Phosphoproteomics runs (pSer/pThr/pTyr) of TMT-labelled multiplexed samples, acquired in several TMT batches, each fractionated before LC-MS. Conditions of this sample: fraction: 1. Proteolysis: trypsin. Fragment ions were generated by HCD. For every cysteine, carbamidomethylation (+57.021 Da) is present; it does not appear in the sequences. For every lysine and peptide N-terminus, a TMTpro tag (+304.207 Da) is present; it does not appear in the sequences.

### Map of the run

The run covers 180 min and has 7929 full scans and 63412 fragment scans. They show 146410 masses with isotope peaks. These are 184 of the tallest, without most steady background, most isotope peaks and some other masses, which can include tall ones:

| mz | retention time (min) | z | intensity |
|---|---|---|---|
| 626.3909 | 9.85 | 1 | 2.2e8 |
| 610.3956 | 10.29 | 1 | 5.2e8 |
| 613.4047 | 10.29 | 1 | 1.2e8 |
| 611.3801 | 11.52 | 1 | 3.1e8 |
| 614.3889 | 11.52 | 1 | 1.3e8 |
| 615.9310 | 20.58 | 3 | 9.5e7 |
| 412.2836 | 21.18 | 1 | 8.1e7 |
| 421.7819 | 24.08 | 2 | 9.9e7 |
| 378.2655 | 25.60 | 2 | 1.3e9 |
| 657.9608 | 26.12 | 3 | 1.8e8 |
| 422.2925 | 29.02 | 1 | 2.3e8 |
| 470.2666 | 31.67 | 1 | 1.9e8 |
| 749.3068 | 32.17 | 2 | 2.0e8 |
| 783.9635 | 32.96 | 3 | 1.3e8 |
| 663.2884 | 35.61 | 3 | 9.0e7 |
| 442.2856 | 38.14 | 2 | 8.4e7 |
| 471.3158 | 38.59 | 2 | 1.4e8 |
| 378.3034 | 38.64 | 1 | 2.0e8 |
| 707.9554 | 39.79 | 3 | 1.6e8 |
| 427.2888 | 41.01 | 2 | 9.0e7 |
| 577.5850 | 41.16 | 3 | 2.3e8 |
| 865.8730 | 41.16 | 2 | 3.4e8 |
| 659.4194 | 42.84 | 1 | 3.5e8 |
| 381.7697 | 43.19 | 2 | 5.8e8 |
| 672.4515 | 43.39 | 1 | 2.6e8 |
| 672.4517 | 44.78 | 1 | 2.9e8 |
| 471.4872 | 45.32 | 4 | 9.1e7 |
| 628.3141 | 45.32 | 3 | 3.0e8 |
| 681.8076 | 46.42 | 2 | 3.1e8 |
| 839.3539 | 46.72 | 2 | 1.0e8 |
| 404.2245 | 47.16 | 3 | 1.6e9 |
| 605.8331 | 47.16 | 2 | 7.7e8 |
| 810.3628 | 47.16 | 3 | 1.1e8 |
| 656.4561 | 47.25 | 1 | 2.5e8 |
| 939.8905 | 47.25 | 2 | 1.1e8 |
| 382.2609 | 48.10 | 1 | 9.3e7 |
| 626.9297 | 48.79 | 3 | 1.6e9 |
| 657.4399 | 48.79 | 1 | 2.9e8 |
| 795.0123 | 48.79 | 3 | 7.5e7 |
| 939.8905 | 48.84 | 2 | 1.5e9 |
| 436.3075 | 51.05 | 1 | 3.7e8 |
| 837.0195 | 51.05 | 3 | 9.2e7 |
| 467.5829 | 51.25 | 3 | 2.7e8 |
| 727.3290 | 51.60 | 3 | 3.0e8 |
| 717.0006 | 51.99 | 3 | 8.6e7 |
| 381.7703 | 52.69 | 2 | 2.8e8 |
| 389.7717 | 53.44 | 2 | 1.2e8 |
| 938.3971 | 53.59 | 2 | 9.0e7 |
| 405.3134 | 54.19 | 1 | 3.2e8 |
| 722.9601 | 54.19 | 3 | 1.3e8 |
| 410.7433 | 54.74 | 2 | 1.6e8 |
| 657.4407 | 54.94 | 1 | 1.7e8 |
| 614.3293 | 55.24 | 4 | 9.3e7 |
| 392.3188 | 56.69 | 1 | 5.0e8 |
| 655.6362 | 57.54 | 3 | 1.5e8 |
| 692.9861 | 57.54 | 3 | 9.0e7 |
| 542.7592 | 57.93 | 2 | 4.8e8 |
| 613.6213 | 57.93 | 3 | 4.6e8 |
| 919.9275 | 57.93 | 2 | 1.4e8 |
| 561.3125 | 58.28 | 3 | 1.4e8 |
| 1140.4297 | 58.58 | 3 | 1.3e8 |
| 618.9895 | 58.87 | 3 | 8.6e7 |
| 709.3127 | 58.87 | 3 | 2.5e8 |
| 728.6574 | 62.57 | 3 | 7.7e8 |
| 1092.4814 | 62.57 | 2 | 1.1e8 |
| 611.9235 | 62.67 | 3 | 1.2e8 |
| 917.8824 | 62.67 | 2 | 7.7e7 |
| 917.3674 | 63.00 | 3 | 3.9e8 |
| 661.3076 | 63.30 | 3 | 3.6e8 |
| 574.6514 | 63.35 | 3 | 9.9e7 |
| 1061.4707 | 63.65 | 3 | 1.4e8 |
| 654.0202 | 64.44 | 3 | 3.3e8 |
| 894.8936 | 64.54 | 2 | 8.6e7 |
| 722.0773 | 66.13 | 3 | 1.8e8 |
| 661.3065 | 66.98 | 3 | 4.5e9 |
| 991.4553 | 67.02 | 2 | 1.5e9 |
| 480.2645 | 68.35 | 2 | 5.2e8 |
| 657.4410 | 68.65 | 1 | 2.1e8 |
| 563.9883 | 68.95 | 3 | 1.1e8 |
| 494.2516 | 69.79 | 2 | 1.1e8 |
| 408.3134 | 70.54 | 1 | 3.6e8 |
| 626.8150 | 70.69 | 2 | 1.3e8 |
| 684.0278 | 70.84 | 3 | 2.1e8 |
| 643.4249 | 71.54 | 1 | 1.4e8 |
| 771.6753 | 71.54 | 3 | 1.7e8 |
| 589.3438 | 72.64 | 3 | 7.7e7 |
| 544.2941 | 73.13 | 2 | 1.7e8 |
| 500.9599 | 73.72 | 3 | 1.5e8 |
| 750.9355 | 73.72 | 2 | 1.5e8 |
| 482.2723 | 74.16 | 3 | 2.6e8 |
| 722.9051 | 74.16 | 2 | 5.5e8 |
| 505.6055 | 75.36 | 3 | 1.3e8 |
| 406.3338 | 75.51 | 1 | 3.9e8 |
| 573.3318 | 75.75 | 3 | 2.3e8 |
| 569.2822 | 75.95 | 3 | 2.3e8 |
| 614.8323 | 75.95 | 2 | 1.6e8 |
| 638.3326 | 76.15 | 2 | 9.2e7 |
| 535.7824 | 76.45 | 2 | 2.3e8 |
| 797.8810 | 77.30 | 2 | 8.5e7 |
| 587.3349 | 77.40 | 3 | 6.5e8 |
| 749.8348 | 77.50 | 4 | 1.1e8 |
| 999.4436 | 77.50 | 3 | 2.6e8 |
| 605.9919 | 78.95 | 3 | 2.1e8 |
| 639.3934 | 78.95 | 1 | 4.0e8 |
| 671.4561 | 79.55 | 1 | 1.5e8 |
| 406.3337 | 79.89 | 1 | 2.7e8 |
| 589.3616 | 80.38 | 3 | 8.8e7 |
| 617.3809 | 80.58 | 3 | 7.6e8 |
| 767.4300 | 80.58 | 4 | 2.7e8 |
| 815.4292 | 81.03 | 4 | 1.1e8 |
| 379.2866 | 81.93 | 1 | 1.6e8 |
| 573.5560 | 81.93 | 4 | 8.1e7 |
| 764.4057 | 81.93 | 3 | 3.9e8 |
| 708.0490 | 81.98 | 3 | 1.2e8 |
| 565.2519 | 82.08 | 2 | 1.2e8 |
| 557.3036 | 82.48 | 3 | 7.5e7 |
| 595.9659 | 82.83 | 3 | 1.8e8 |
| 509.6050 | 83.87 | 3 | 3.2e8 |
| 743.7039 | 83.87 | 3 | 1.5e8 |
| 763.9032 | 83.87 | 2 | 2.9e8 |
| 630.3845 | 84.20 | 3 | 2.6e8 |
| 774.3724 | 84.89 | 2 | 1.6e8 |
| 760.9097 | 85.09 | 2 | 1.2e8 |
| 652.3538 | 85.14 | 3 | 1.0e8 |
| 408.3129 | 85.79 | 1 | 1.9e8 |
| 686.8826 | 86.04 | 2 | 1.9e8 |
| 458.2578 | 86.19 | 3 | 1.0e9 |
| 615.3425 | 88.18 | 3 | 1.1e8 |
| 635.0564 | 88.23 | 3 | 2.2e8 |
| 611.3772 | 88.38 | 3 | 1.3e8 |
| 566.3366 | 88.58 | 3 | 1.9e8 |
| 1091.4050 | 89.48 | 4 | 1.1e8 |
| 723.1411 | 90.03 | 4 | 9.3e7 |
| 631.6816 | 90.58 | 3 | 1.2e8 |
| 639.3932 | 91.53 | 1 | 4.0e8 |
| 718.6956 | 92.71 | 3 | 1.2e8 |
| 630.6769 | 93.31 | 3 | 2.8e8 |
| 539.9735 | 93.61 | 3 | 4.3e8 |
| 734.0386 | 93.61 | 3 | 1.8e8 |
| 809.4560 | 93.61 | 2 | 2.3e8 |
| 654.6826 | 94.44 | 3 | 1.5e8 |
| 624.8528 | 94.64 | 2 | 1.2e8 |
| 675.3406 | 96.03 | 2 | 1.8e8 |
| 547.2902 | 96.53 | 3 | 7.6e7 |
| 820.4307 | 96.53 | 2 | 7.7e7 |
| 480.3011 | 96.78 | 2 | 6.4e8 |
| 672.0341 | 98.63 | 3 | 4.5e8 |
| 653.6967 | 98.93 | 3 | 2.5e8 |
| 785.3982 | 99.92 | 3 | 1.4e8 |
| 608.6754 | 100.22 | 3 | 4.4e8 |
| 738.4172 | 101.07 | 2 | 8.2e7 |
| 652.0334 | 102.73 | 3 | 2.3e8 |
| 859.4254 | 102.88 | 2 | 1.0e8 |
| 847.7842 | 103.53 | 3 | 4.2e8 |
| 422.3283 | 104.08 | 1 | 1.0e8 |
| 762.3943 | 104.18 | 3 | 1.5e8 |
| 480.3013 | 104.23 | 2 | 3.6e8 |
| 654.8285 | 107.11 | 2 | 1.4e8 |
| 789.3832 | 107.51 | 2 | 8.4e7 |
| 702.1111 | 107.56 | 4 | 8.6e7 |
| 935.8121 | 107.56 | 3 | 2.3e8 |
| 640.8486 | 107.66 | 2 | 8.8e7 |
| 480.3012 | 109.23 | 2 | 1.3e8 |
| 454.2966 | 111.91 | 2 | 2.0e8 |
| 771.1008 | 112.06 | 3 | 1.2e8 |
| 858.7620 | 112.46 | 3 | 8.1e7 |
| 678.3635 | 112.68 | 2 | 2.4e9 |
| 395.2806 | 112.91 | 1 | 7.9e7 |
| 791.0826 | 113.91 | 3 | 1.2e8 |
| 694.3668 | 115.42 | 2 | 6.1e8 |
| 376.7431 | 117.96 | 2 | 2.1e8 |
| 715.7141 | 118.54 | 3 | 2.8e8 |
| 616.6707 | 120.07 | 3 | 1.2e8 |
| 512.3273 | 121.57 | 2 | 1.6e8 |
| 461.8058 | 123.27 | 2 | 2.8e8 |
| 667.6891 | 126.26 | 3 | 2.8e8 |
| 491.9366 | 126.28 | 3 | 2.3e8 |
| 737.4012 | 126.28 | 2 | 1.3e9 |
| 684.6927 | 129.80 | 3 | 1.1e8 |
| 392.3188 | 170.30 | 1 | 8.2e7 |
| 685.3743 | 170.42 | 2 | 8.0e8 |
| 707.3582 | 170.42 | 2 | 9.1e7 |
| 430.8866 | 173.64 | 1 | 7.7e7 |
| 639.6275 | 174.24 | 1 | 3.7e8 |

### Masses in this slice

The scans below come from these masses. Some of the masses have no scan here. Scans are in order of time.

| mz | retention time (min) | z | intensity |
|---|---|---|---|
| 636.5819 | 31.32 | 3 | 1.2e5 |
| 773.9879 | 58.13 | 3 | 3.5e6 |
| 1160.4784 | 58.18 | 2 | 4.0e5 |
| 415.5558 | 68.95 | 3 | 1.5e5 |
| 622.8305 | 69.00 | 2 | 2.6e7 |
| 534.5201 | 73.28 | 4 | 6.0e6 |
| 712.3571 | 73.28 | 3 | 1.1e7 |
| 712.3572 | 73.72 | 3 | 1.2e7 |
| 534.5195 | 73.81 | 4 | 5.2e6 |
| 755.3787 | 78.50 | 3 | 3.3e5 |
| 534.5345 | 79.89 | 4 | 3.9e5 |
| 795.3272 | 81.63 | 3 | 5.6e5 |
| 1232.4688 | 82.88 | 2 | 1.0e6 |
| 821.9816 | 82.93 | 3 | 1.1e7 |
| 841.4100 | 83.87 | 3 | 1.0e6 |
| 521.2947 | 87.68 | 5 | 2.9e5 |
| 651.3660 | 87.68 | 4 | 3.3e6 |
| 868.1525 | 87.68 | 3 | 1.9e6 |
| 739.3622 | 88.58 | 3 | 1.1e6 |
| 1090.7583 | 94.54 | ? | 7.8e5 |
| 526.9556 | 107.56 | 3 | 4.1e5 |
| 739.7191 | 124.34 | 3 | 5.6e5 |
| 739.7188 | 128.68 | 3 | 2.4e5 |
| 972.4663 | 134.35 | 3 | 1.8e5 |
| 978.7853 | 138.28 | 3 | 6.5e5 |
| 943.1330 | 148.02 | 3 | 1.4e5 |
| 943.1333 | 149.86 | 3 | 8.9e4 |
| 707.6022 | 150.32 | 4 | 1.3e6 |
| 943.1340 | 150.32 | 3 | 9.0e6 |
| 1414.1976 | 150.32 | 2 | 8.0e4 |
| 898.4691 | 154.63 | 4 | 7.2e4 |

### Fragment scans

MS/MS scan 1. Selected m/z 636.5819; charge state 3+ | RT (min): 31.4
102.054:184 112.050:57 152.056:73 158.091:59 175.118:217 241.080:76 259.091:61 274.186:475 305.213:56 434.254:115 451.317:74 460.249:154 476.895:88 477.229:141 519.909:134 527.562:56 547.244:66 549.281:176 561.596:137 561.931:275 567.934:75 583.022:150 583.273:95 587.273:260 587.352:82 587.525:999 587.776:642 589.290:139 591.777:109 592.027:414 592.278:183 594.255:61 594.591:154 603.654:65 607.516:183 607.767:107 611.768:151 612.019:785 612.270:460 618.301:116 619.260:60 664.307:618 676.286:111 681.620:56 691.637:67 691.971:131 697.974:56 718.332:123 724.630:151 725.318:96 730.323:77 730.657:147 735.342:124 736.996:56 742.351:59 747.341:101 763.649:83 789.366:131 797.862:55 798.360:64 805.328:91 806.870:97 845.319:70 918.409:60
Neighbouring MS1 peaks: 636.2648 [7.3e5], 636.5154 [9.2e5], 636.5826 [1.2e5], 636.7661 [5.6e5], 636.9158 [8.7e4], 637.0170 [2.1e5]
First choice: DS(+79.97)EEEEEEEENR
ID confidence: 0.80
Alternative assignments: none
What each peak is: immonium E at 102.054; y1-NH3 at 158.091; y1 at 175.118; intact tag at 305.213; y4 at 547.244; b3-H3PO4 at 618.301; y5 at 676.286; b4-H3PO4 at 747.341; y6 at 805.328; b4 at 845.319

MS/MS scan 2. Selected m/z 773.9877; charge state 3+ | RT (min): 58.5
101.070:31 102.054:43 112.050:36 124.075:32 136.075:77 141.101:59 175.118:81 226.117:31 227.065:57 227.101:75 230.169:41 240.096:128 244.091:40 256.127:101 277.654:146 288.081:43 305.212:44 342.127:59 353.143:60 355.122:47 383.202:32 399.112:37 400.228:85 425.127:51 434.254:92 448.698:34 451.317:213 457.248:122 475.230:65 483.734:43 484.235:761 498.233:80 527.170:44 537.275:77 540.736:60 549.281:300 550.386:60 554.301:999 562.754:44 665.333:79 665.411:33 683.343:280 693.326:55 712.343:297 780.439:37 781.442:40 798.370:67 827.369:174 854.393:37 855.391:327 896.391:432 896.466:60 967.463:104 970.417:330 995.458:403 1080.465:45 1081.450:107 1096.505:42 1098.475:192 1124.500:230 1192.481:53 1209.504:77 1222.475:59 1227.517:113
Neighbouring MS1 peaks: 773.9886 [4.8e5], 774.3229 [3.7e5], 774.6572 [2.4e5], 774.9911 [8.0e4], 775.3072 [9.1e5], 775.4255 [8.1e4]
First choice: EDYDS(+79.97)VEQDGDEPGPQR
ID confidence: 0.99
Alternative assignments: none
What each peak is: immonium Q at 101.070; immonium E at 102.054; immonium Y at 136.075; y1 at 175.118; int. PQ at 226.117; int. EP at 227.101; int. QD at 244.091; y5++ at 277.654; int. DGD at 288.081; intact tag at 305.212; int. DEP at 342.127; y3-NH3 at 383.202; y3 at 400.228; b1 at 434.254; y4 at 457.248; y5-NH3 at 537.275; y10-H2O++ at 540.736; b2 at 549.281; y5 at 554.301; y6-H2O at 665.333; y6 at 683.343; b3 at 712.343; y7 at 798.370; b4 at 827.369; y8 at 855.391; b5-H3PO4 at 896.391; y9 at 970.417; b6-H3PO4 at 995.458; y10-H2O at 1080.465; y10-NH3 at 1081.450; y10 at 1098.475; b7-H3PO4 at 1124.500; y11-H2O at 1209.504; b7 at 1222.475; y11 at 1227.517

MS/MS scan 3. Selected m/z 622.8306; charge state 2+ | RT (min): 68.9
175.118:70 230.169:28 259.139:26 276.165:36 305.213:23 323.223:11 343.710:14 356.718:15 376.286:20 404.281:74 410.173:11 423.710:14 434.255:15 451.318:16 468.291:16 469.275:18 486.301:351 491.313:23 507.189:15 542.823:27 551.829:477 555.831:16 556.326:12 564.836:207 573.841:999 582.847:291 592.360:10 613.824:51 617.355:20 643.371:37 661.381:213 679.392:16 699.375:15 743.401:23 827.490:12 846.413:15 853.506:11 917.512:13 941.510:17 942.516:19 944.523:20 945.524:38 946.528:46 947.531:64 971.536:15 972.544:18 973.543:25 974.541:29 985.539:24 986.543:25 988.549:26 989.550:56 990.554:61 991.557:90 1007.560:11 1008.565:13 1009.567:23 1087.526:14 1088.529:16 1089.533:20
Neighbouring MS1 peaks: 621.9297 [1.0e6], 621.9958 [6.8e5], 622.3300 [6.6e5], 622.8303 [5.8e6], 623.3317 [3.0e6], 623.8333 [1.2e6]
First choice: VSTS(+79.97)PLTR
ID confidence: 0.99
Alternative assignments: none
What each peak is: y1 at 175.118; y2-NH3 at 259.139; y2 at 276.165; intact tag at 305.213; a1 at 376.286; b1 at 404.281; y4-H2O at 468.291; y4-NH3 at 469.275; y4 at 486.301; b2 at 491.313; parent-H3PO4++ at 573.841; b3 at 592.360; parent-H2O++ at 613.824; b4-H3PO4 at 661.381; y7-H3PO4 at 743.401

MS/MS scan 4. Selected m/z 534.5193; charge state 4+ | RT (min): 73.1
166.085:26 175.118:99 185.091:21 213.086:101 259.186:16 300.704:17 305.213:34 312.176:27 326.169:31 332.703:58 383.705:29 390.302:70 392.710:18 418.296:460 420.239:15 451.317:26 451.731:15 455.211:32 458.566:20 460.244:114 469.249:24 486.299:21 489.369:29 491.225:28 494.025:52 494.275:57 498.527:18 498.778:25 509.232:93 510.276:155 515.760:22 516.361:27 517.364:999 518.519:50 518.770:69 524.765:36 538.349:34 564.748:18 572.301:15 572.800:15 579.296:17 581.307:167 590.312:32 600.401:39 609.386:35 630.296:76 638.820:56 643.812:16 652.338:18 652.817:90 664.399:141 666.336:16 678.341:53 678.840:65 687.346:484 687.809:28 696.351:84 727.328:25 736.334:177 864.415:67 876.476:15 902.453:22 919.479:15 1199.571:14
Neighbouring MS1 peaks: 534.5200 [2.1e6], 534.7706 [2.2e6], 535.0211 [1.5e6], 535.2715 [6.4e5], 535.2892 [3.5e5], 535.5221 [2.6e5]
First choice: IVM(+15.99)PDLEPSRS(+79.97)PTHR
ID confidence: 0.90
Alternative assignments: IVM(+15.99)PDLEPS(+79.97)RSPTHR 0.05
The peaks do not settle the modification site.
What each peak is under the best match: y1 at 175.118; int. PS at 185.091; int. PD at 213.086; intact tag at 305.213; y2 at 312.176; int. PDL at 326.169; a1 at 390.302; b1 at 418.296; int. PDLE at 455.211; y8-H3PO4++ at 460.244; a2 at 489.369; y12+++ at 491.225; y8++ at 509.232; y4 at 510.276; b2 at 517.364; parent-CH4SO++++ at 518.519; parent-CH4SO++++ iso1 at 518.770; y9-H3PO4++ at 524.765; y9-H2O++ at 564.748; y5-H3PO4 at 579.296; y10-H3PO4++ at 581.307; b3-CH4SO at 600.401; y10++ at 630.296; y11-H3PO4++ at 638.820; b3 at 664.399; y12-H3PO4++ at 687.346; y11++ at 687.809; y12-H2O++ at 727.328; y12++ at 736.334; b5 at 876.476; y8-H3PO4 at 919.479

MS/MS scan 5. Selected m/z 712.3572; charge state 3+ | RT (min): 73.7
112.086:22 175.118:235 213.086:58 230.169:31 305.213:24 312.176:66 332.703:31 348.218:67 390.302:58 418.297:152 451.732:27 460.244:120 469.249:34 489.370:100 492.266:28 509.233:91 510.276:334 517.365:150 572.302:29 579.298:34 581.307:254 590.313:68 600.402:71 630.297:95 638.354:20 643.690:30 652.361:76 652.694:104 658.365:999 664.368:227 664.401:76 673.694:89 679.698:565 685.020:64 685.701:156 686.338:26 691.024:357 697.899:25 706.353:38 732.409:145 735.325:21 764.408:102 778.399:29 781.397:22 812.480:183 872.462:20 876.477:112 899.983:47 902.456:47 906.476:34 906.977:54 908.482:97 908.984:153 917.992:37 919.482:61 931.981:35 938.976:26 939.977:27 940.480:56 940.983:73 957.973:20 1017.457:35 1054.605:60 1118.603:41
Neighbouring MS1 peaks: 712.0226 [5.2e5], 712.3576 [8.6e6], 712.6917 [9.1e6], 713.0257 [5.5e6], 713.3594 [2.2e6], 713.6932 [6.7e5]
Same neutral mass as scan 4, in a different charge state. Shared peaks include scan 4's b2, b3, b5, y1, y2, y4, y8++ and y10++.
First choice: IVM(+15.99)PDLEPSRS(+79.97)PTHR
ID confidence: 0.95
Alternative assignments: none
What each peak is: immonium R-NH3 at 112.086; y1 at 175.118; int. PD at 213.086; intact tag at 305.213; y2 at 312.176; a1 at 390.302; b1 at 418.297; y8-H3PO4++ at 460.244; a2 at 489.370; y4-H2O at 492.266; y8++ at 509.233; y4 at 510.276; b2 at 517.365; y5-H3PO4 at 579.298; y10-H3PO4++ at 581.307; b3-CH4SO at 600.402; y10++ at 630.297; b3 at 664.401; parent-H3PO4+++ at 679.698; parent-CH4SO+++ at 691.024; parent-H2O+++ at 706.353; b11-H3PO4++ at 764.408; b5-CH4SO at 812.480; b5 at 876.477; y8-H3PO4 at 919.482; b14-H3PO4++ at 931.981; y8 at 1017.457; b7-CH4SO at 1054.605; b7 at 1118.603

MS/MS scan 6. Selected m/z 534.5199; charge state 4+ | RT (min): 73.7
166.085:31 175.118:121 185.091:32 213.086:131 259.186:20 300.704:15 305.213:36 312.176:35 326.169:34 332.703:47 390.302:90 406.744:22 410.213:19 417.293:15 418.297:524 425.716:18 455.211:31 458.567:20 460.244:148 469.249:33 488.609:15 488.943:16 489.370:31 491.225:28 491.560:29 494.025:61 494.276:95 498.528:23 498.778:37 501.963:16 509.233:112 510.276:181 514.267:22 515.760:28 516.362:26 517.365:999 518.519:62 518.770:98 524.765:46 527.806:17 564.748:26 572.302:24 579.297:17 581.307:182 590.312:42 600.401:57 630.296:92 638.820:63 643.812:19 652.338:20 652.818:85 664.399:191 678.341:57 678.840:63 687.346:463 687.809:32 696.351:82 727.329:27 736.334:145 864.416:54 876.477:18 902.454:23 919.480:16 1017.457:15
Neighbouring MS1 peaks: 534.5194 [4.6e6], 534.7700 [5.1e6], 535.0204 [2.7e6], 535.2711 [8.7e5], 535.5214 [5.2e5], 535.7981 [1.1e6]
Same neutral mass as scan 5, at another charge and at about the same time. Recurring here: that scan's b3, b5, y1, y2, y4, y8, y8++ and y10++.
First choice: IVM(+15.99)PDLEPSRS(+79.97)PTHR
ID confidence: 0.90
Alternative assignments: IVM(+15.99)PDLEPS(+79.97)RSPTHR 0.05
The peaks do not settle the modification site.
What each peak is under the best match: y1 at 175.118; int. PS at 185.091; int. PD at 213.086; intact tag at 305.213; y2 at 312.176; int. PDL at 326.169; a1 at 390.302; b1 at 418.297; int. PDLE at 455.211; y8-H3PO4++ at 460.244; a2 at 489.370; y12+++ at 491.225; y12+++ iso1 at 491.560; y8++ at 509.233; y4 at 510.276; b2 at 517.365; parent-CH4SO++++ at 518.519; parent-CH4SO++++ iso1 at 518.770; y9-H3PO4++ at 524.765; y9-H2O++ at 564.748; y5-H3PO4 at 579.297; y10-H3PO4++ at 581.307; b3-CH4SO at 600.401; y10++ at 630.296; y11-H3PO4++ at 638.820; b3 at 664.399; y12-H3PO4++ at 687.346; y11++ at 687.809; y12-H2O++ at 727.329; y12++ at 736.334; b5 at 876.477; y8-H3PO4 at 919.480; y8 at 1017.457

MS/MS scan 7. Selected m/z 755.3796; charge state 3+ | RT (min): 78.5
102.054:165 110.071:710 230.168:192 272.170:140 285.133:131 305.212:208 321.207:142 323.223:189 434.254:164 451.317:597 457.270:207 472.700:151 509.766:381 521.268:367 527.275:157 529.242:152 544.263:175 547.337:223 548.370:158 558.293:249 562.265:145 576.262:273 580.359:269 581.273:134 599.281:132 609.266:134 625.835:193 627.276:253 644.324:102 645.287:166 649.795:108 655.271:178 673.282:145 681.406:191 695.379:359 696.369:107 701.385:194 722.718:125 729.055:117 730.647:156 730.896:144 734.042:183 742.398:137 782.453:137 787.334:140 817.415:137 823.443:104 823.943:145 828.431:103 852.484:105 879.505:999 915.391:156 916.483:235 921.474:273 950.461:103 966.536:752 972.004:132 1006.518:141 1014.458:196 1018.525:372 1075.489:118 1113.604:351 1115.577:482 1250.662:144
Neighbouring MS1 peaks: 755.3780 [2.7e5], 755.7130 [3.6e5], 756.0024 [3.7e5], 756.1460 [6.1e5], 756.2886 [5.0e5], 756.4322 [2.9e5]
First choice: M(+15.99)S(+79.97)PAQVHFSPTTEK
ID confidence: 0.99
Alternative assignments: none
What each peak is: immonium E at 102.054; immonium H at 110.071; int. HF at 285.133; intact tag at 305.212; y1 at 451.317; b2-H3PO4 at 521.268; b7-H3PO4++ at 527.275; b7++ at 576.262; y2 at 580.359; y8++ at 625.835; b9-H3PO4++ at 644.324; b8++ at 649.795; y3 at 681.406; parent-H3PO4+++ at 722.718; parent-CH4SO+++ at 734.042; y4 at 782.453; b4 at 787.334; b5-H3PO4 at 817.415; y12++ at 823.443; y12++ iso1 at 823.943; y5 at 879.505; b5 at 915.391; b6-H3PO4 at 916.483; b6-CH4SO at 950.461; y6 at 966.536; b6 at 1014.458; y7 at 1113.604; y8 at 1250.662

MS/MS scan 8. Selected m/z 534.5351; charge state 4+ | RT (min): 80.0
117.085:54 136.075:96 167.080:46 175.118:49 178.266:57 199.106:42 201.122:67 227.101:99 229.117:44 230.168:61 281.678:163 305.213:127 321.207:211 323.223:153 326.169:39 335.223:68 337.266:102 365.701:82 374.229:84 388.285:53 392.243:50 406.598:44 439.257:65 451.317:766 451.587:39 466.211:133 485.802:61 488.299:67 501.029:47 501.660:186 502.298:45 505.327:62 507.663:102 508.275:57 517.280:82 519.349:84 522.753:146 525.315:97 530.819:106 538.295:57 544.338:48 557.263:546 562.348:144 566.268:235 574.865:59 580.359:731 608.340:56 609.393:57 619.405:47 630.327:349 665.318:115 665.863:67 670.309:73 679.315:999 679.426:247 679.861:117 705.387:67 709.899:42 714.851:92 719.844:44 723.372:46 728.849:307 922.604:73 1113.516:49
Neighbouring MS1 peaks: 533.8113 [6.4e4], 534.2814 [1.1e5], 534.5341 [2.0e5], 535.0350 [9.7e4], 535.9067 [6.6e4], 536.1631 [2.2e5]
First choice: RSSS(+79.97)ELSPEVVEK
ID confidence: 0.45
Alternative assignments: RSS(+79.97)SELSPEVVEK 0.30; RS(+79.97)SSELSPEVVEK 0.20
The peaks do not settle the modification site.
What each peak is under the best match: int. PE-CO at 199.106; int. LS at 201.122; int. PE at 227.101; int. EV at 229.117; y2-H2O++ at 281.678; intact tag at 305.213; int. PEV at 326.169; y1 at 451.317; b5++ at 466.211; b7-H3PO4++ at 517.280; b6++ at 522.753; b7-H2O++ at 557.263; y2-H2O at 562.348; b7++ at 566.268; y2 at 580.359; b9-H3PO4++ at 630.327; b9-H2O++ at 670.309; b9++ at 679.315; y3 at 679.426; b10-H3PO4++ at 679.861; b10-H2O++ at 719.844; b10++ at 728.849; b7-H2O at 1113.516

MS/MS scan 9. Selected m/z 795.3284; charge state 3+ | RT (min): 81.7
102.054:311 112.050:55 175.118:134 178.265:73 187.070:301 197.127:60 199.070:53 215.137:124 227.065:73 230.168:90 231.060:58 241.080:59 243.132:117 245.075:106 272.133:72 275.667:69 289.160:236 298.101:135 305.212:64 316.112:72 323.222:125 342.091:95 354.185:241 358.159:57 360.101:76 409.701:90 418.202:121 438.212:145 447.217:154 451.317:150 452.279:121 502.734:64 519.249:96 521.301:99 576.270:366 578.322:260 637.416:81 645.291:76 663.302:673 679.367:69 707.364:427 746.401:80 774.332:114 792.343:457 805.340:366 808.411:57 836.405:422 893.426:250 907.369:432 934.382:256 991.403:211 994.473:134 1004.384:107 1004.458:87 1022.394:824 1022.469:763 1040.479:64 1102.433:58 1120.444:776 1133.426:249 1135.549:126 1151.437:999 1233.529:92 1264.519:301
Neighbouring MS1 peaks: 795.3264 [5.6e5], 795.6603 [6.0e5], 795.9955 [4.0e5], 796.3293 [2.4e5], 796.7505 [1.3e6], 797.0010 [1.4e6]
First choice: FS(+79.97)GEEGEIEDDESGTENR
ID confidence: 0.99
Alternative assignments: none
What each peak is: immonium E at 102.054; y1 at 175.118; int. GE at 187.070; int. EI-CO at 215.137; int. ED-H2O at 227.065; int. DD at 231.060; int. EI at 243.132; int. ED at 245.075; y2-NH3 at 272.133; y2 at 289.160; int. GEE-H2O at 298.101; intact tag at 305.212; int. GEE at 316.112; int. EDD-H2O at 342.091; int. IED at 358.159; int. EDD at 360.101; y3 at 418.202; b1 at 452.279; y4 at 519.249; b2-H3PO4 at 521.301; y5 at 576.270; b3-H3PO4 at 578.322; y6-H2O at 645.291; y6 at 663.302; b4-H3PO4 at 707.364; y7-H2O at 774.332; y7 at 792.343; b4 at 805.340; b5-H3PO4 at 836.405; b6-H3PO4 at 893.426; y8 at 907.369; b5 at 934.382; b6 at 991.403; y9-H2O at 1004.384; y9 at 1022.394; b7-H3PO4 at 1022.469; b7-H2O at 1102.433; b7 at 1120.444; y10-H2O at 1133.426; b8-H3PO4 at 1135.549; y10 at 1151.437; b8 at 1233.529; y11 at 1264.519

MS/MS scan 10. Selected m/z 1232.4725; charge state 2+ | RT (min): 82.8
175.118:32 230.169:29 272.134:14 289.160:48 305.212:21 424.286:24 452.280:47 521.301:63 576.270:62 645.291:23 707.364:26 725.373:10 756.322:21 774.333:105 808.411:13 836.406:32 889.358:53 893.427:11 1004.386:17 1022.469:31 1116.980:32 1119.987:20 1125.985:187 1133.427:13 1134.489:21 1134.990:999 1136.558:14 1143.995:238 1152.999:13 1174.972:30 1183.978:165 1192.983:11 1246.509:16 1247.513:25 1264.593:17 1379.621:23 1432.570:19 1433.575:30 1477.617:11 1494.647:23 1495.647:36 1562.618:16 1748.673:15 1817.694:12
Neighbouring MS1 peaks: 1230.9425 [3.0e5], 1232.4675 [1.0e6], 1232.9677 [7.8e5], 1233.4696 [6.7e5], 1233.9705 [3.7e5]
Relative to scan 9, this peptide measures about 79.97 Da heavier. The peaks in common include that scan's b1, y1, y2 and y5.
First choice: FS(+79.97)GEEGEIEDDES(+79.97)GTENR
ID confidence: 0.95
Alternative assignments: none
What each peak is: y1 at 175.118; y2-NH3 at 272.134; y2 at 289.160; intact tag at 305.212; a1 at 424.286; b1 at 452.280; b2-H3PO4 at 521.301; y5 at 576.270; y6-H3PO4 at 645.291; b4-H3PO4 at 707.364; y7-H3PO4 at 774.333; b5-H3PO4 at 836.406; y8-H3PO4 at 889.358; b6-H3PO4 at 893.427; y9-H3PO4 at 1004.386; b7-H3PO4 at 1022.469; y10-H3PO4 at 1133.427; y11-H3PO4 at 1246.509; b9-H3PO4 at 1264.593; b10-H3PO4 at 1379.621; y13-H3PO4 at 1432.570; y13-H3PO4 iso1 at 1433.575; b11-H3PO4 at 1494.647; b11-H3PO4 iso1 at 1495.647

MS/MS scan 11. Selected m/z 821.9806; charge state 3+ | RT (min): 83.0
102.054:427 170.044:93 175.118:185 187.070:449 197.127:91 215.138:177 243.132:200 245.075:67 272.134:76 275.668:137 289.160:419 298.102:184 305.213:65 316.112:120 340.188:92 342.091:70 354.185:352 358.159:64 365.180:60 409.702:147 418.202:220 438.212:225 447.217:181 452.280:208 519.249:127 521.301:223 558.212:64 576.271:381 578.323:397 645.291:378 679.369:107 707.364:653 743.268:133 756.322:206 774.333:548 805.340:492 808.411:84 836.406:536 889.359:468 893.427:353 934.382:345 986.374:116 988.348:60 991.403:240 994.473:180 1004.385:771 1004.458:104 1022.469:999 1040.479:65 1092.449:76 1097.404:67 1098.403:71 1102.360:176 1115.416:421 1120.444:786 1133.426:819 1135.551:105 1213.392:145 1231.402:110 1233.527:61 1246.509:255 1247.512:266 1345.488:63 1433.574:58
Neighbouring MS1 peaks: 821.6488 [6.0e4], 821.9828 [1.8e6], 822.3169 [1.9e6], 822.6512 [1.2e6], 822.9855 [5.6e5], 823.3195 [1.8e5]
The same neutral mass as scan 10, at another charge and at about the same time. The peaks in common include scan 10's b1, y1, y2 and y5.
First choice: FS(+79.97)GEEGEIEDDES(+79.97)GTENR
ID confidence: 0.98
Alternative assignments: none
What each peak is: immonium E at 102.054; y1 at 175.118; int. GE at 187.070; int. EI-CO at 215.138; int. EI at 243.132; int. ED at 245.075; y2-NH3 at 272.134; y2 at 289.160; int. GEE-H2O at 298.102; intact tag at 305.213; int. GEE at 316.112; int. IED at 358.159; y3 at 418.202; b1 at 452.280; y4 at 519.249; b2-H3PO4 at 521.301; y5 at 576.271; b3-H3PO4 at 578.323; y6-H3PO4 at 645.291; b4-H3PO4 at 707.364; y6 at 743.268; y7-H3PO4 at 774.333; b4 at 805.340; b5-H3PO4 at 836.406; y8-H3PO4 at 889.359; b6-H3PO4 at 893.427; b5 at 934.382; b6 at 991.403; y9-H3PO4 at 1004.385; b7-H3PO4 at 1022.469; a7 at 1092.449; y9 at 1102.360; b7 at 1120.444; y10-H3PO4 at 1133.426; b8-H3PO4 at 1135.551; y10-H2O at 1213.392; y10 at 1231.402; b8 at 1233.527; y11-H3PO4 at 1246.509; y11-H3PO4 iso1 at 1247.512

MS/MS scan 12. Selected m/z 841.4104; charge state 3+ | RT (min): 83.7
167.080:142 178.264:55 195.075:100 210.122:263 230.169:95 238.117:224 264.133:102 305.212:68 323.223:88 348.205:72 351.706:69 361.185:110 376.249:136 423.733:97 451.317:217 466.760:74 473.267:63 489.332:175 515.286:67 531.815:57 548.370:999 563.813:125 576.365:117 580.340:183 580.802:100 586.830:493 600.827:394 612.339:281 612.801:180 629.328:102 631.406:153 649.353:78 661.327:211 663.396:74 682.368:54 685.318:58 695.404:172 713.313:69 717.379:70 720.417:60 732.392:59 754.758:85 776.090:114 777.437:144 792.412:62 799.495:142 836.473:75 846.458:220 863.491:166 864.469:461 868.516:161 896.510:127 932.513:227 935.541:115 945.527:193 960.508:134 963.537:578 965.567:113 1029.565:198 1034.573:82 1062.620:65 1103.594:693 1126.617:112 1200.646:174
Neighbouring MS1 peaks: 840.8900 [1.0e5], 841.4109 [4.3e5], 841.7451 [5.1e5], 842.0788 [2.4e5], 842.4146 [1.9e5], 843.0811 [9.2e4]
First choice: ALSSGGSVAS(+79.97)PPPS(+79.97)PAM(+15.99)PK
ID confidence: 0.99
Alternative assignments: none
What each peak is: intact tag at 305.212; y3++ at 348.205; b1 at 376.249; y5-NH3++ at 423.733; y1 at 451.317; y6-H3PO4++ at 466.760; b2 at 489.332; y7-H3PO4++ at 515.286; y2 at 548.370; y8-H3PO4++ at 563.813; b3 at 576.365; y8-CH4SO++ at 580.802; y9-H3PO4++ at 612.339; y8++ at 612.801; y9-CH4SO++ at 629.328; y3-CH4SO at 631.406; y9++ at 661.327; b4 at 663.396; y3 at 695.404; b5 at 720.417; b6 at 777.437; y5-CH4SO at 799.495; a7 at 836.473; b7-H2O at 846.458; y5 at 863.491; b7 at 864.469; y6-H3PO4 at 932.513; a8 at 935.541; b8-H2O at 945.527; b8 at 963.537; y7-H3PO4 at 1029.565; b9 at 1034.573; b10-H3PO4 at 1103.594; y8-H3PO4 at 1126.617; b11-H3PO4 at 1200.646

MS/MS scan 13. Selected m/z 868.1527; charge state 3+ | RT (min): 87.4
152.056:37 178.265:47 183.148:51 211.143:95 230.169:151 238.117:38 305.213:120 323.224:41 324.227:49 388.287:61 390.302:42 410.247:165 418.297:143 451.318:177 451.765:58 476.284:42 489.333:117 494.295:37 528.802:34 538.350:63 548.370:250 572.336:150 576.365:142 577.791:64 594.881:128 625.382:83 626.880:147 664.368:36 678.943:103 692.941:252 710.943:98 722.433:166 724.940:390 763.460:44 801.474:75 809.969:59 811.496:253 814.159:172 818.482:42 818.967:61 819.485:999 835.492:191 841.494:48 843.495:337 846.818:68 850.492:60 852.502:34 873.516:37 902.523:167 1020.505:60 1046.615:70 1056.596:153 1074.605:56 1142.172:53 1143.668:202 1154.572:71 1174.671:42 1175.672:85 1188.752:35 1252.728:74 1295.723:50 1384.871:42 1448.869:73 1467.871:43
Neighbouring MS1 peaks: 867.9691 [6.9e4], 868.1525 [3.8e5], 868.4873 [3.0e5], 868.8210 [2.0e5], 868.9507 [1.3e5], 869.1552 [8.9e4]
First choice: LASPM(+15.99)KPVPGT(+79.97)PPSSK
ID confidence: 0.99
Alternative assignments: none
What each peak is: intact tag at 305.213; a1 at 390.302; y5++ at 410.247; b1 at 418.297; y1 at 451.318; y6-H3PO4++ at 451.765; b2 at 489.333; y8-H3PO4++ at 528.802; y2 at 538.350; a3 at 548.370; b3 at 576.365; y8++ at 577.791; y3 at 625.382; b6++ at 626.880; y4 at 722.433; b8++ at 724.940; y5-H2O at 801.474; y5 at 819.485; parent-H3PO4+++ at 835.492; b11-H3PO4++ at 843.495; parent-CH4SO+++ at 846.818; int. PM(+15.99)KPV at 873.516; y6-H3PO4 at 902.523; y8-H3PO4 at 1056.596; y8 at 1154.572; b6-CH4SO at 1188.752; y10-H3PO4 at 1252.728; b8-CH4SO at 1384.871; b8 at 1448.869

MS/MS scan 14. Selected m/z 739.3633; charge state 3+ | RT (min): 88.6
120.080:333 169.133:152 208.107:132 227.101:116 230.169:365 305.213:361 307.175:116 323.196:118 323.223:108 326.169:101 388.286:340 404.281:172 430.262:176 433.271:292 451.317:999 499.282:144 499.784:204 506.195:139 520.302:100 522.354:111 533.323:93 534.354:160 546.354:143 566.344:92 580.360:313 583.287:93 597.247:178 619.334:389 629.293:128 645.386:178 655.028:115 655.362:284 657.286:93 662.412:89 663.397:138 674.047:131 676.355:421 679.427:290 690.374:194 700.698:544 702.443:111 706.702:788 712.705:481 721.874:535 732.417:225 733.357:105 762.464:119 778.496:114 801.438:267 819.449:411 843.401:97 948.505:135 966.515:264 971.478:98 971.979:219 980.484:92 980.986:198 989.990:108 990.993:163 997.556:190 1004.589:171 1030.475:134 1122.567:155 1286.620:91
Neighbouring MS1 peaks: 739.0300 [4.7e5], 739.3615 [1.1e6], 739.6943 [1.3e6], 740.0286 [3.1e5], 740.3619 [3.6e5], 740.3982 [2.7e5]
First choice: RSS(+79.97)S(+79.97)ELSPEVVEK via the M+1 peak
ID confidence: 0.10
Alternative assignments: RSSS(+79.97)ELS(+79.97)PEVVEK via the M+1 peak 0.10; RS(+79.97)SS(+79.97)ELSPEVVEK via the M+1 peak 0.05; RS(+79.97)S(+79.97)SELSPEVVEK via the M+1 peak 0.05
The peaks do not settle the modification site.
What each peak is under the best match: intact tag at 305.213; y1 at 451.317; b5++ at 506.195; y2 at 580.360; b7-H2O++ at 597.247; y3 at 679.427; parent-NH3+++ at 733.357; y4 at 778.496; y6 at 1004.589

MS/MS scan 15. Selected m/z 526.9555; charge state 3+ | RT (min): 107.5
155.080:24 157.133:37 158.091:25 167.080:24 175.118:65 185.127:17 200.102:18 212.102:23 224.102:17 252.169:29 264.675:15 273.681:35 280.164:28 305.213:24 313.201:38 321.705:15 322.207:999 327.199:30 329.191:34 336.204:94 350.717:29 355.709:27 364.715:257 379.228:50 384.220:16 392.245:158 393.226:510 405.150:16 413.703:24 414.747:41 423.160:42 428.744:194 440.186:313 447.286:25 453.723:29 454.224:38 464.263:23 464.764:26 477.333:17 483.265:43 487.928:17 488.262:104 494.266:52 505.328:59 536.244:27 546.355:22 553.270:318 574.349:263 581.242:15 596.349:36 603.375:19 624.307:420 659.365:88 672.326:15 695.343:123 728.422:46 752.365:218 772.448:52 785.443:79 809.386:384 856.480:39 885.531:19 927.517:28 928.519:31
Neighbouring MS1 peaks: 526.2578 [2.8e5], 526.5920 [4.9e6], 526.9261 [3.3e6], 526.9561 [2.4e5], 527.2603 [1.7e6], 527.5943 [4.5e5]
First choice: AAPDILIAT(+79.97)PGR
ID confidence: 0.70
Alternative assignments: none
What each peak is: y1-NH3 at 158.091; y1 at 175.118; intact tag at 305.213; y3 at 329.191; b2 at 447.286; y5-H3PO4 at 483.265; y5 at 581.242; y6-H3PO4 at 596.349; b4 at 659.365; b5 at 772.448; b6 at 885.531

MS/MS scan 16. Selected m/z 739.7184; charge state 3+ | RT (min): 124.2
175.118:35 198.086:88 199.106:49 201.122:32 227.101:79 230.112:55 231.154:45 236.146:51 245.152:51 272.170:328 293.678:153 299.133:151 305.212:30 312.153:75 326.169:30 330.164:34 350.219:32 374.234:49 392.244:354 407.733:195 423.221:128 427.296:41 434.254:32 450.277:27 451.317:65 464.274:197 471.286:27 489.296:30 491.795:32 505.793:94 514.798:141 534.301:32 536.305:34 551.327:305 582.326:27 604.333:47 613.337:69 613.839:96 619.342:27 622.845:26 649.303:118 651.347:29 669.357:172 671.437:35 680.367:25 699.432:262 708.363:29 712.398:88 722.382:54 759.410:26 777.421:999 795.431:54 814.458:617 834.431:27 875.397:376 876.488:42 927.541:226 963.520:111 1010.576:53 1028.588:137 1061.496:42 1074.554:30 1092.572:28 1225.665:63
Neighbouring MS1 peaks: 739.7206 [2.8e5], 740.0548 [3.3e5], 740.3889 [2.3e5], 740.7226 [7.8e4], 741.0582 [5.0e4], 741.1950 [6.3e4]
First choice: SPPIDLTQSVPEPLS(+79.97)PR
ID confidence: 0.95
Alternative assignments: none
What each peak is: y1 at 175.118; int. PE-CO at 199.106; int. PE at 227.101; int. TQ at 230.112; y2 at 272.170; intact tag at 305.212; int. DLT-H2O at 312.153; int. PID at 326.169; int. DLT at 330.164; b1 at 392.244; int. PPID at 423.221; b2-H2O at 471.286; b2 at 489.296; int. PPIDL at 536.305; y5-H3PO4 at 551.327; y5 at 649.303; a4 at 671.437; y6-H3PO4 at 680.367; b4 at 699.432; y7-H3PO4 at 777.421; b5 at 814.458; y7 at 875.397; y8-H3PO4 at 876.488; b6 at 927.541; y9-H3PO4 at 963.520; b7-H2O at 1010.576; b7 at 1028.588; y9 at 1061.496; b9-H2O at 1225.665

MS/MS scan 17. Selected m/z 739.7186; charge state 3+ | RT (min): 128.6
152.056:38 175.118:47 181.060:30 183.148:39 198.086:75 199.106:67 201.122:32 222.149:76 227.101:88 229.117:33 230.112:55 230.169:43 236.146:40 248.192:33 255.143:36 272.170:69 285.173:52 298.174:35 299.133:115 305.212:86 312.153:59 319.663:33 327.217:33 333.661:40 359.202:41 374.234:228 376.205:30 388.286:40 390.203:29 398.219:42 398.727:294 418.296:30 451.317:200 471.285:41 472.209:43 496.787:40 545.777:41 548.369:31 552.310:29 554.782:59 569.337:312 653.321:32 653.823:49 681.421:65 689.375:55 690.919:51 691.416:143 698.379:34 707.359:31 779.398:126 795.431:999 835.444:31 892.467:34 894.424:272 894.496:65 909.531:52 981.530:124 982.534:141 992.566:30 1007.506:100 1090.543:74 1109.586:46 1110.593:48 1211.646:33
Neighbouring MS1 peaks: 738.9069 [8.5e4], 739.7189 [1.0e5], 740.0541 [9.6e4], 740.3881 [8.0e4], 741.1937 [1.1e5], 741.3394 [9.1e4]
First choice: S(+79.97)PPIDLTQSVPEPLSPR
ID confidence: 0.99
Alternative assignments: none
What each peak is: y1 at 175.118; int. PE-CO at 199.106; int. LS at 201.122; int. PE at 227.101; int. ID at 229.117; int. TQ at 230.112; y2-NH3 at 255.143; y2 at 272.170; y5++ at 285.173; int. PLS at 298.174; intact tag at 305.212; y3 at 359.202; y7++ at 398.219; b2-H3PO4 at 471.285; b1 at 472.209; y5-NH3 at 552.310; y5 at 569.337; b4-H3PO4 at 681.421; y6 at 698.379; b4 at 779.398; y7 at 795.431; b5 at 894.424; y8 at 894.496; b6-H3PO4 at 909.531; y9 at 981.530; y9 iso1 at 982.534; b6 at 1007.506; b7-H2O at 1090.543; y10 at 1109.586; y10 iso1 at 1110.593

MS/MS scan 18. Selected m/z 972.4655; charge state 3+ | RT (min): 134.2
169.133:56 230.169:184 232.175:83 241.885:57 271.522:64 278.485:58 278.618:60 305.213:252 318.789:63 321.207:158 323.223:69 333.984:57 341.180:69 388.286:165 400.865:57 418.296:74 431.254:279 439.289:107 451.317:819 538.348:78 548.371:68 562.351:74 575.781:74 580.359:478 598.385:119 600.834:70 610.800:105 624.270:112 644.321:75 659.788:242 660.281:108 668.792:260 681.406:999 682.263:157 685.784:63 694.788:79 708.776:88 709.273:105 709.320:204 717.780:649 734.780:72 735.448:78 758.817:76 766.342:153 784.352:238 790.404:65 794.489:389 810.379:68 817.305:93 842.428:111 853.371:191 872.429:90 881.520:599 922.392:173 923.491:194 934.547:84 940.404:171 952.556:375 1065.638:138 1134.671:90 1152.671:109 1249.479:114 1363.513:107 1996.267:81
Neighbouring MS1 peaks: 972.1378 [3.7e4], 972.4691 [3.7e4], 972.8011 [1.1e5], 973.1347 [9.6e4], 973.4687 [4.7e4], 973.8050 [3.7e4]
First choice: GS(+79.97)PTGSS(+79.97)PNNASELSLASLTEK
ID confidence: 0.55
Alternative assignments: GS(+79.97)PTGS(+79.97)SPNNASELSLASLTEK 0.40
The peaks do not settle the modification site.
What each peak is under the best match: intact tag at 305.213; b2-H3PO4 at 431.254; y1 at 451.317; y2-H2O at 562.351; y2 at 580.359; y3 at 681.406; b4-H2O at 709.320; b5-H2O at 766.342; b5 at 784.352; y4 at 794.489; b6-H2O at 853.371; y5 at 881.520; y6-H2O at 934.547; b7-H3PO4 at 940.404; y6 at 952.556; y7 at 1065.638; y8-H2O at 1134.671; y8 at 1152.671; b9 at 1249.479; b10 at 1363.513

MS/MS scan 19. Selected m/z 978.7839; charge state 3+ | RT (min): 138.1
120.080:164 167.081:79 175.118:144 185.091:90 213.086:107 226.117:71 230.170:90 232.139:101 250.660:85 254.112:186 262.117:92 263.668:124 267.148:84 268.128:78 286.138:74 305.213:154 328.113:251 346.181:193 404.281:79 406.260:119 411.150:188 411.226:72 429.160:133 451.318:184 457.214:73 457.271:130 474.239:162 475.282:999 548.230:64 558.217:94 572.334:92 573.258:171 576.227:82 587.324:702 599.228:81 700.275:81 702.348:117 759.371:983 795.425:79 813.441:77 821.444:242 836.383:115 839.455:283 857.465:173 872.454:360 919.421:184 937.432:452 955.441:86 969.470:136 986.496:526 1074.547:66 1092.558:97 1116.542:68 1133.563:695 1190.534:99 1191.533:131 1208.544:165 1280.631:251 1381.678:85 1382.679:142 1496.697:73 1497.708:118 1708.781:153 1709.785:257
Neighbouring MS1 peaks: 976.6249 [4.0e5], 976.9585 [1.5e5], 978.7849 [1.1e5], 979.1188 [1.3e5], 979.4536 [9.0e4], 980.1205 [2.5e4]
First choice: TS(+79.97)PPSTPSSPDDTFFNLGDLQNGR
ID confidence: 0.98
Alternative assignments: none
What each peak is: immonium F at 120.080; int. PS-H2O at 167.081; y1 at 175.118; int. PS at 185.091; int. PD at 213.086; y2 at 232.139; int. FN at 262.117; int. PST-H2O at 268.128; int. PST at 286.138; intact tag at 305.213; int. PDD at 328.113; y3 at 346.181; b1 at 406.260; int. PDDT at 429.160; y4-NH3 at 457.214; y4 at 474.239; b2-H3PO4 at 475.282; b3-H3PO4 at 572.334; b2 at 573.258; int. PDDTF at 576.227; y5 at 587.324; int. PSSPDD at 599.228; y6 at 702.348; y7 at 759.371; b5-H2O at 836.383; b6-H3PO4 at 857.465; y8 at 872.454; b6-H2O at 937.432; b6 at 955.441; y9-NH3 at 969.470; y9 at 986.496; y10-NH3 at 1116.542; y10 at 1133.563; b9-H2O at 1208.544; y11 at 1280.631; y12 at 1381.678; y12 iso1 at 1382.679; y13 at 1496.697; y13 iso1 at 1497.708; y15 at 1708.781; y15 iso1 at 1709.785

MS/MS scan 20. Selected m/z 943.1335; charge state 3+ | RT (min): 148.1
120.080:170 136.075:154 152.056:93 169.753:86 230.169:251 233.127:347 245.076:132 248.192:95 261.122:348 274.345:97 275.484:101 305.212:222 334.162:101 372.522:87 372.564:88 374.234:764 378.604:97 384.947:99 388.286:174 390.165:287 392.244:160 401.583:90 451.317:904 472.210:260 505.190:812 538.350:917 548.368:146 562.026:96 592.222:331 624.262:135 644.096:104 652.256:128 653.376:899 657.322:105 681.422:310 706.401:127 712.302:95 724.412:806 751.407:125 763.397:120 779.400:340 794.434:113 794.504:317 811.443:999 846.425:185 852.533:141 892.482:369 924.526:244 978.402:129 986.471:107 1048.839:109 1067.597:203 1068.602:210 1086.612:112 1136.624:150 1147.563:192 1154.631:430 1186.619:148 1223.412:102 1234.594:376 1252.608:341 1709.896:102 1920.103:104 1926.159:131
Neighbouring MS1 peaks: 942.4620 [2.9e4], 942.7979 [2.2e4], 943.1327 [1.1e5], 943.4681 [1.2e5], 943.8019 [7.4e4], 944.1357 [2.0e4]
First choice: S(+79.97)PPLLGSESPYEDFLSADSK
ID confidence: 0.98
Alternative assignments: none
What each peak is: immonium F at 120.080; immonium Y at 136.075; int. PY-CO at 233.127; int. ED at 245.076; int. PY at 261.122; intact tag at 305.212; int. PYE at 390.165; y1 at 451.317; b1 at 472.210; int. PYED at 505.190; y2 at 538.350; int. PYEDF at 652.256; y3 at 653.376; b4-H3PO4 at 681.422; y4-H2O at 706.401; y4 at 724.412; a4 at 751.407; b4 at 779.400; b5-H3PO4 at 794.504; y5 at 811.443; b5 at 892.482; y6 at 924.526; b8-H3PO4 at 1067.597; b8-H3PO4 iso1 at 1068.602; b8-H2O at 1147.563; b9-H3PO4 at 1154.631; y8 at 1186.619; b9-H2O at 1234.594; b9 at 1252.608

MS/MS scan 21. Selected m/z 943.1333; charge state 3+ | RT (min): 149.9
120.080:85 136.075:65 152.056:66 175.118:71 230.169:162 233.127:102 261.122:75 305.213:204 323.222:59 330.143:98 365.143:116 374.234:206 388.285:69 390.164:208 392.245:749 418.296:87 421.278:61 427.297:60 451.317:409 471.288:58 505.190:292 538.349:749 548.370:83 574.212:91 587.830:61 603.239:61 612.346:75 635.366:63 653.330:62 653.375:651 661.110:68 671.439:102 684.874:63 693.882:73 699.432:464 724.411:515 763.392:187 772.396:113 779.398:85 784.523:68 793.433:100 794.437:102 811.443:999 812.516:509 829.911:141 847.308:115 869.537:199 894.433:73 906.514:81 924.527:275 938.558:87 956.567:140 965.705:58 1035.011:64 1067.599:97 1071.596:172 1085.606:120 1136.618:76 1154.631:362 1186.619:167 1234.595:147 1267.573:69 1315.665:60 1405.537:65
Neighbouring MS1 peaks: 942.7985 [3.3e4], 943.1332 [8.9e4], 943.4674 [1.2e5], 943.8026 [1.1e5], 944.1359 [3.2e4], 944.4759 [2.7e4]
The same precursor as scan 20, but 2 min later. A modification may sit on another residue here, which would move the fragments between the two sites. Recurring here: that scan's y1, y2, y3, y4, y5, y6 and y8.
First choice: SPPLLGSES(+79.97)PYEDFLSADSK
ID confidence: 0.98
Alternative assignments: none
What each peak is: immonium F at 120.080; immonium Y at 136.075; int. PY-CO at 233.127; int. PY at 261.122; intact tag at 305.213; int. PYE at 390.164; b1 at 392.245; int. PPLL at 421.278; y1 at 451.317; b2-H2O at 471.288; int. PYED at 505.190; y2 at 538.349; y3-H2O at 635.366; y3 at 653.375; a4 at 671.439; b4 at 699.432; y4 at 724.411; a5 at 784.523; y5-H2O at 793.433; y5-H2O iso1 at 794.437; y5 at 811.443; b5 at 812.516; b6 at 869.537; y6-H2O at 906.514; y6 at 924.527; b7-H2O at 938.558; b7 at 956.567; b8-H2O at 1067.599; y7 at 1071.596; b8 at 1085.606; b9-H3PO4 at 1154.631; y8 at 1186.619; b9-H2O at 1234.595; y9 at 1315.665

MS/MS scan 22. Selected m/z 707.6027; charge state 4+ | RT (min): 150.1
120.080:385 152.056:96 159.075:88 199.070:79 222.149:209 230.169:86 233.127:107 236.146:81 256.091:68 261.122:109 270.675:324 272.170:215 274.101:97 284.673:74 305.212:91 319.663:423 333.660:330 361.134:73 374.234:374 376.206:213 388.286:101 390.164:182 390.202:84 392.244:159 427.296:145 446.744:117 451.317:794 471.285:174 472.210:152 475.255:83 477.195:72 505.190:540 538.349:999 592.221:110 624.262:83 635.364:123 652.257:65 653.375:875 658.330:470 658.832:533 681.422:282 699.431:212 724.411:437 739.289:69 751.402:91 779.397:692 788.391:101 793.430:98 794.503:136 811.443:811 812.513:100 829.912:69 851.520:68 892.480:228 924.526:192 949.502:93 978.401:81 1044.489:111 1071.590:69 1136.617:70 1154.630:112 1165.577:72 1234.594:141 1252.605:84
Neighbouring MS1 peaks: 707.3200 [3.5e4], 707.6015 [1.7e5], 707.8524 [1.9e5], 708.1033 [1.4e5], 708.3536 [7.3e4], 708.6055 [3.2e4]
The same neutral mass as scan 20, at another charge, but 2 min later. The peaks in common include that scan's b5, b9, y1, y2, y3, y4, y5 and y6.
First choice: S(+79.97)PPLLGSESPYEDFLSADSK
ID confidence: 0.99
Alternative assignments: none
What each peak is: immonium F at 120.080; int. SA at 159.075; int. PY-CO at 233.127; int. GSE-H2O at 256.091; int. PY at 261.122; int. GSE at 274.101; intact tag at 305.212; int. GSES at 361.134; int. PYE at 390.164; y1 at 451.317; b2-H3PO4 at 471.285; b1 at 472.210; int. ESPY at 477.195; int. PYED at 505.190; y2 at 538.349; y3-H2O at 635.364; int. PYEDF at 652.257; y3 at 653.375; y9++ at 658.330; y9++ iso1 at 658.832; b4-H3PO4 at 681.422; y4 at 724.411; a4 at 751.402; b4 at 779.397; y11++ at 788.391; y5-H2O at 793.430; b5-H3PO4 at 794.503; y5 at 811.443; b6-H3PO4 at 851.520; b5 at 892.480; y6 at 924.526; b6 at 949.502; y7 at 1071.590; b9-H3PO4 at 1154.630; b8 at 1165.577; b9-H2O at 1234.594; b9 at 1252.605

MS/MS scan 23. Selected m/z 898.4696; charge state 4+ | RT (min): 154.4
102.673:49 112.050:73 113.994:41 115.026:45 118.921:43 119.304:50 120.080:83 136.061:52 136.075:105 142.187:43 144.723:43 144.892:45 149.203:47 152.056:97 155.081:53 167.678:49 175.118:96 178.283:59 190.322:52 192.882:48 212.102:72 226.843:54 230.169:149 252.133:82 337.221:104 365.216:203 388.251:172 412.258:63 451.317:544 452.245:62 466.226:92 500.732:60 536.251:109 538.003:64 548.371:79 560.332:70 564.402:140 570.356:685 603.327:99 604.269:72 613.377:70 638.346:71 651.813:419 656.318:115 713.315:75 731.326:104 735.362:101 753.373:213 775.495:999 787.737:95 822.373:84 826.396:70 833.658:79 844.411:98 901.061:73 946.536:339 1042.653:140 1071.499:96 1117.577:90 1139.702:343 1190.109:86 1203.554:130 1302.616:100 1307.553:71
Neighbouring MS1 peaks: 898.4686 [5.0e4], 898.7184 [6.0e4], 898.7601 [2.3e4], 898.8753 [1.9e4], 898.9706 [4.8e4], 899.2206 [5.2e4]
First choice: TS(+79.97)ASLSSANVSFYPPPSSSLSPPGLPNLK
ID confidence: 0.70
Alternative assignments: T(+79.97)SASLSSANVSFYPPPSSSLSPPGLPNLK 0.15
The peaks do not settle the modification site.
What each peak is under the best match: immonium F at 120.080; immonium Y at 136.075; int. PG at 155.081; int. PN at 212.102; int. PPG at 252.133; int. PPGL at 365.216; y4++ at 388.251; y1 at 451.317; int. PPPSS at 466.226; y2 at 564.402; y8++ at 570.356; b4-H2O at 713.315; b4 at 731.326; y4 at 775.495; b5-H2O at 826.396; b5 at 844.411; y16++ at 946.536; y7 at 1042.653; b8-H2O at 1071.499; y8 at 1139.702; b9 at 1203.554; b10 at 1302.616

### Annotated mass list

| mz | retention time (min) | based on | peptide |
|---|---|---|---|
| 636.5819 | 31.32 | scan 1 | DS(+79.97)EEEEEEEENR (uncertain) |
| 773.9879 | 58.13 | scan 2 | EDYDS(+79.97)VEQDGDEPGPQR |
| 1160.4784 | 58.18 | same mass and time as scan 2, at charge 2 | EDYDS(+79.97)VEQDGDEPGPQR |
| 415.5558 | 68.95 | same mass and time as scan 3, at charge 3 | VSTS(+79.97)PLTR |
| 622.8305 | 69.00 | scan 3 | VSTS(+79.97)PLTR |
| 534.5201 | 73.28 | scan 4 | IVM(+15.99)PDLEPSRS(+79.97)PTHR (site uncertain) |
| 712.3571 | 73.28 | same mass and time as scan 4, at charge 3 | IVM(+15.99)PDLEPSRS(+79.97)PTHR (site uncertain) |
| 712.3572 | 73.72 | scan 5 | IVM(+15.99)PDLEPSRS(+79.97)PTHR |
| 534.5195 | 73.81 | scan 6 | IVM(+15.99)PDLEPSRS(+79.97)PTHR (site uncertain) |
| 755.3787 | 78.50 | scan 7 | M(+15.99)S(+79.97)PAQVHFSPTTEK |
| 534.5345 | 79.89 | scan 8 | RSSS(+79.97)ELSPEVVEK (site uncertain) |
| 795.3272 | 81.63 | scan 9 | FS(+79.97)GEEGEIEDDESGTENR |
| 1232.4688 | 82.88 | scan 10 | FS(+79.97)GEEGEIEDDES(+79.97)GTENR |
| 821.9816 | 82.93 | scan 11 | FS(+79.97)GEEGEIEDDES(+79.97)GTENR |
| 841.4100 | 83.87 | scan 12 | ALSSGGSVAS(+79.97)PPPS(+79.97)PAM(+15.99)PK |
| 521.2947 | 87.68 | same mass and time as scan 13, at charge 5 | LASPM(+15.99)KPVPGT(+79.97)PPSSK |
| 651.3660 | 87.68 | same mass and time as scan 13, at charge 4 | LASPM(+15.99)KPVPGT(+79.97)PPSSK |
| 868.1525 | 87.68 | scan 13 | LASPM(+15.99)KPVPGT(+79.97)PPSSK |
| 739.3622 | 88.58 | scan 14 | RSS(+79.97)S(+79.97)ELSPEVVEK via the M+1 peak (only a guess) |
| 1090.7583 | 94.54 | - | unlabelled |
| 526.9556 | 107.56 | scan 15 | AAPDILIAT(+79.97)PGR (uncertain) |
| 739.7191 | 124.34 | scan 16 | SPPIDLTQSVPEPLS(+79.97)PR |
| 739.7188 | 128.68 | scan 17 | S(+79.97)PPIDLTQSVPEPLSPR |
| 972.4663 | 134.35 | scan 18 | GS(+79.97)PTGSS(+79.97)PNNASELSLASLTEK (site uncertain) |
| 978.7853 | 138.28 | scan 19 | TS(+79.97)PPSTPSSPDDTFFNLGDLQNGR |
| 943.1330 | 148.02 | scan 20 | S(+79.97)PPLLGSESPYEDFLSADSK |
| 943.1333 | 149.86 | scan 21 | SPPLLGSES(+79.97)PYEDFLSADSK |
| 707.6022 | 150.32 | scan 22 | S(+79.97)PPLLGSESPYEDFLSADSK |
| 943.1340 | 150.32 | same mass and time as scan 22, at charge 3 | S(+79.97)PPLLGSESPYEDFLSADSK |
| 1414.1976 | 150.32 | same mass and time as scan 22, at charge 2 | S(+79.97)PPLLGSESPYEDFLSADSK |
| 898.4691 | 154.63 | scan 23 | TS(+79.97)ASLSSANVSFYPPPSSSLSPPGLPNLK (site uncertain) |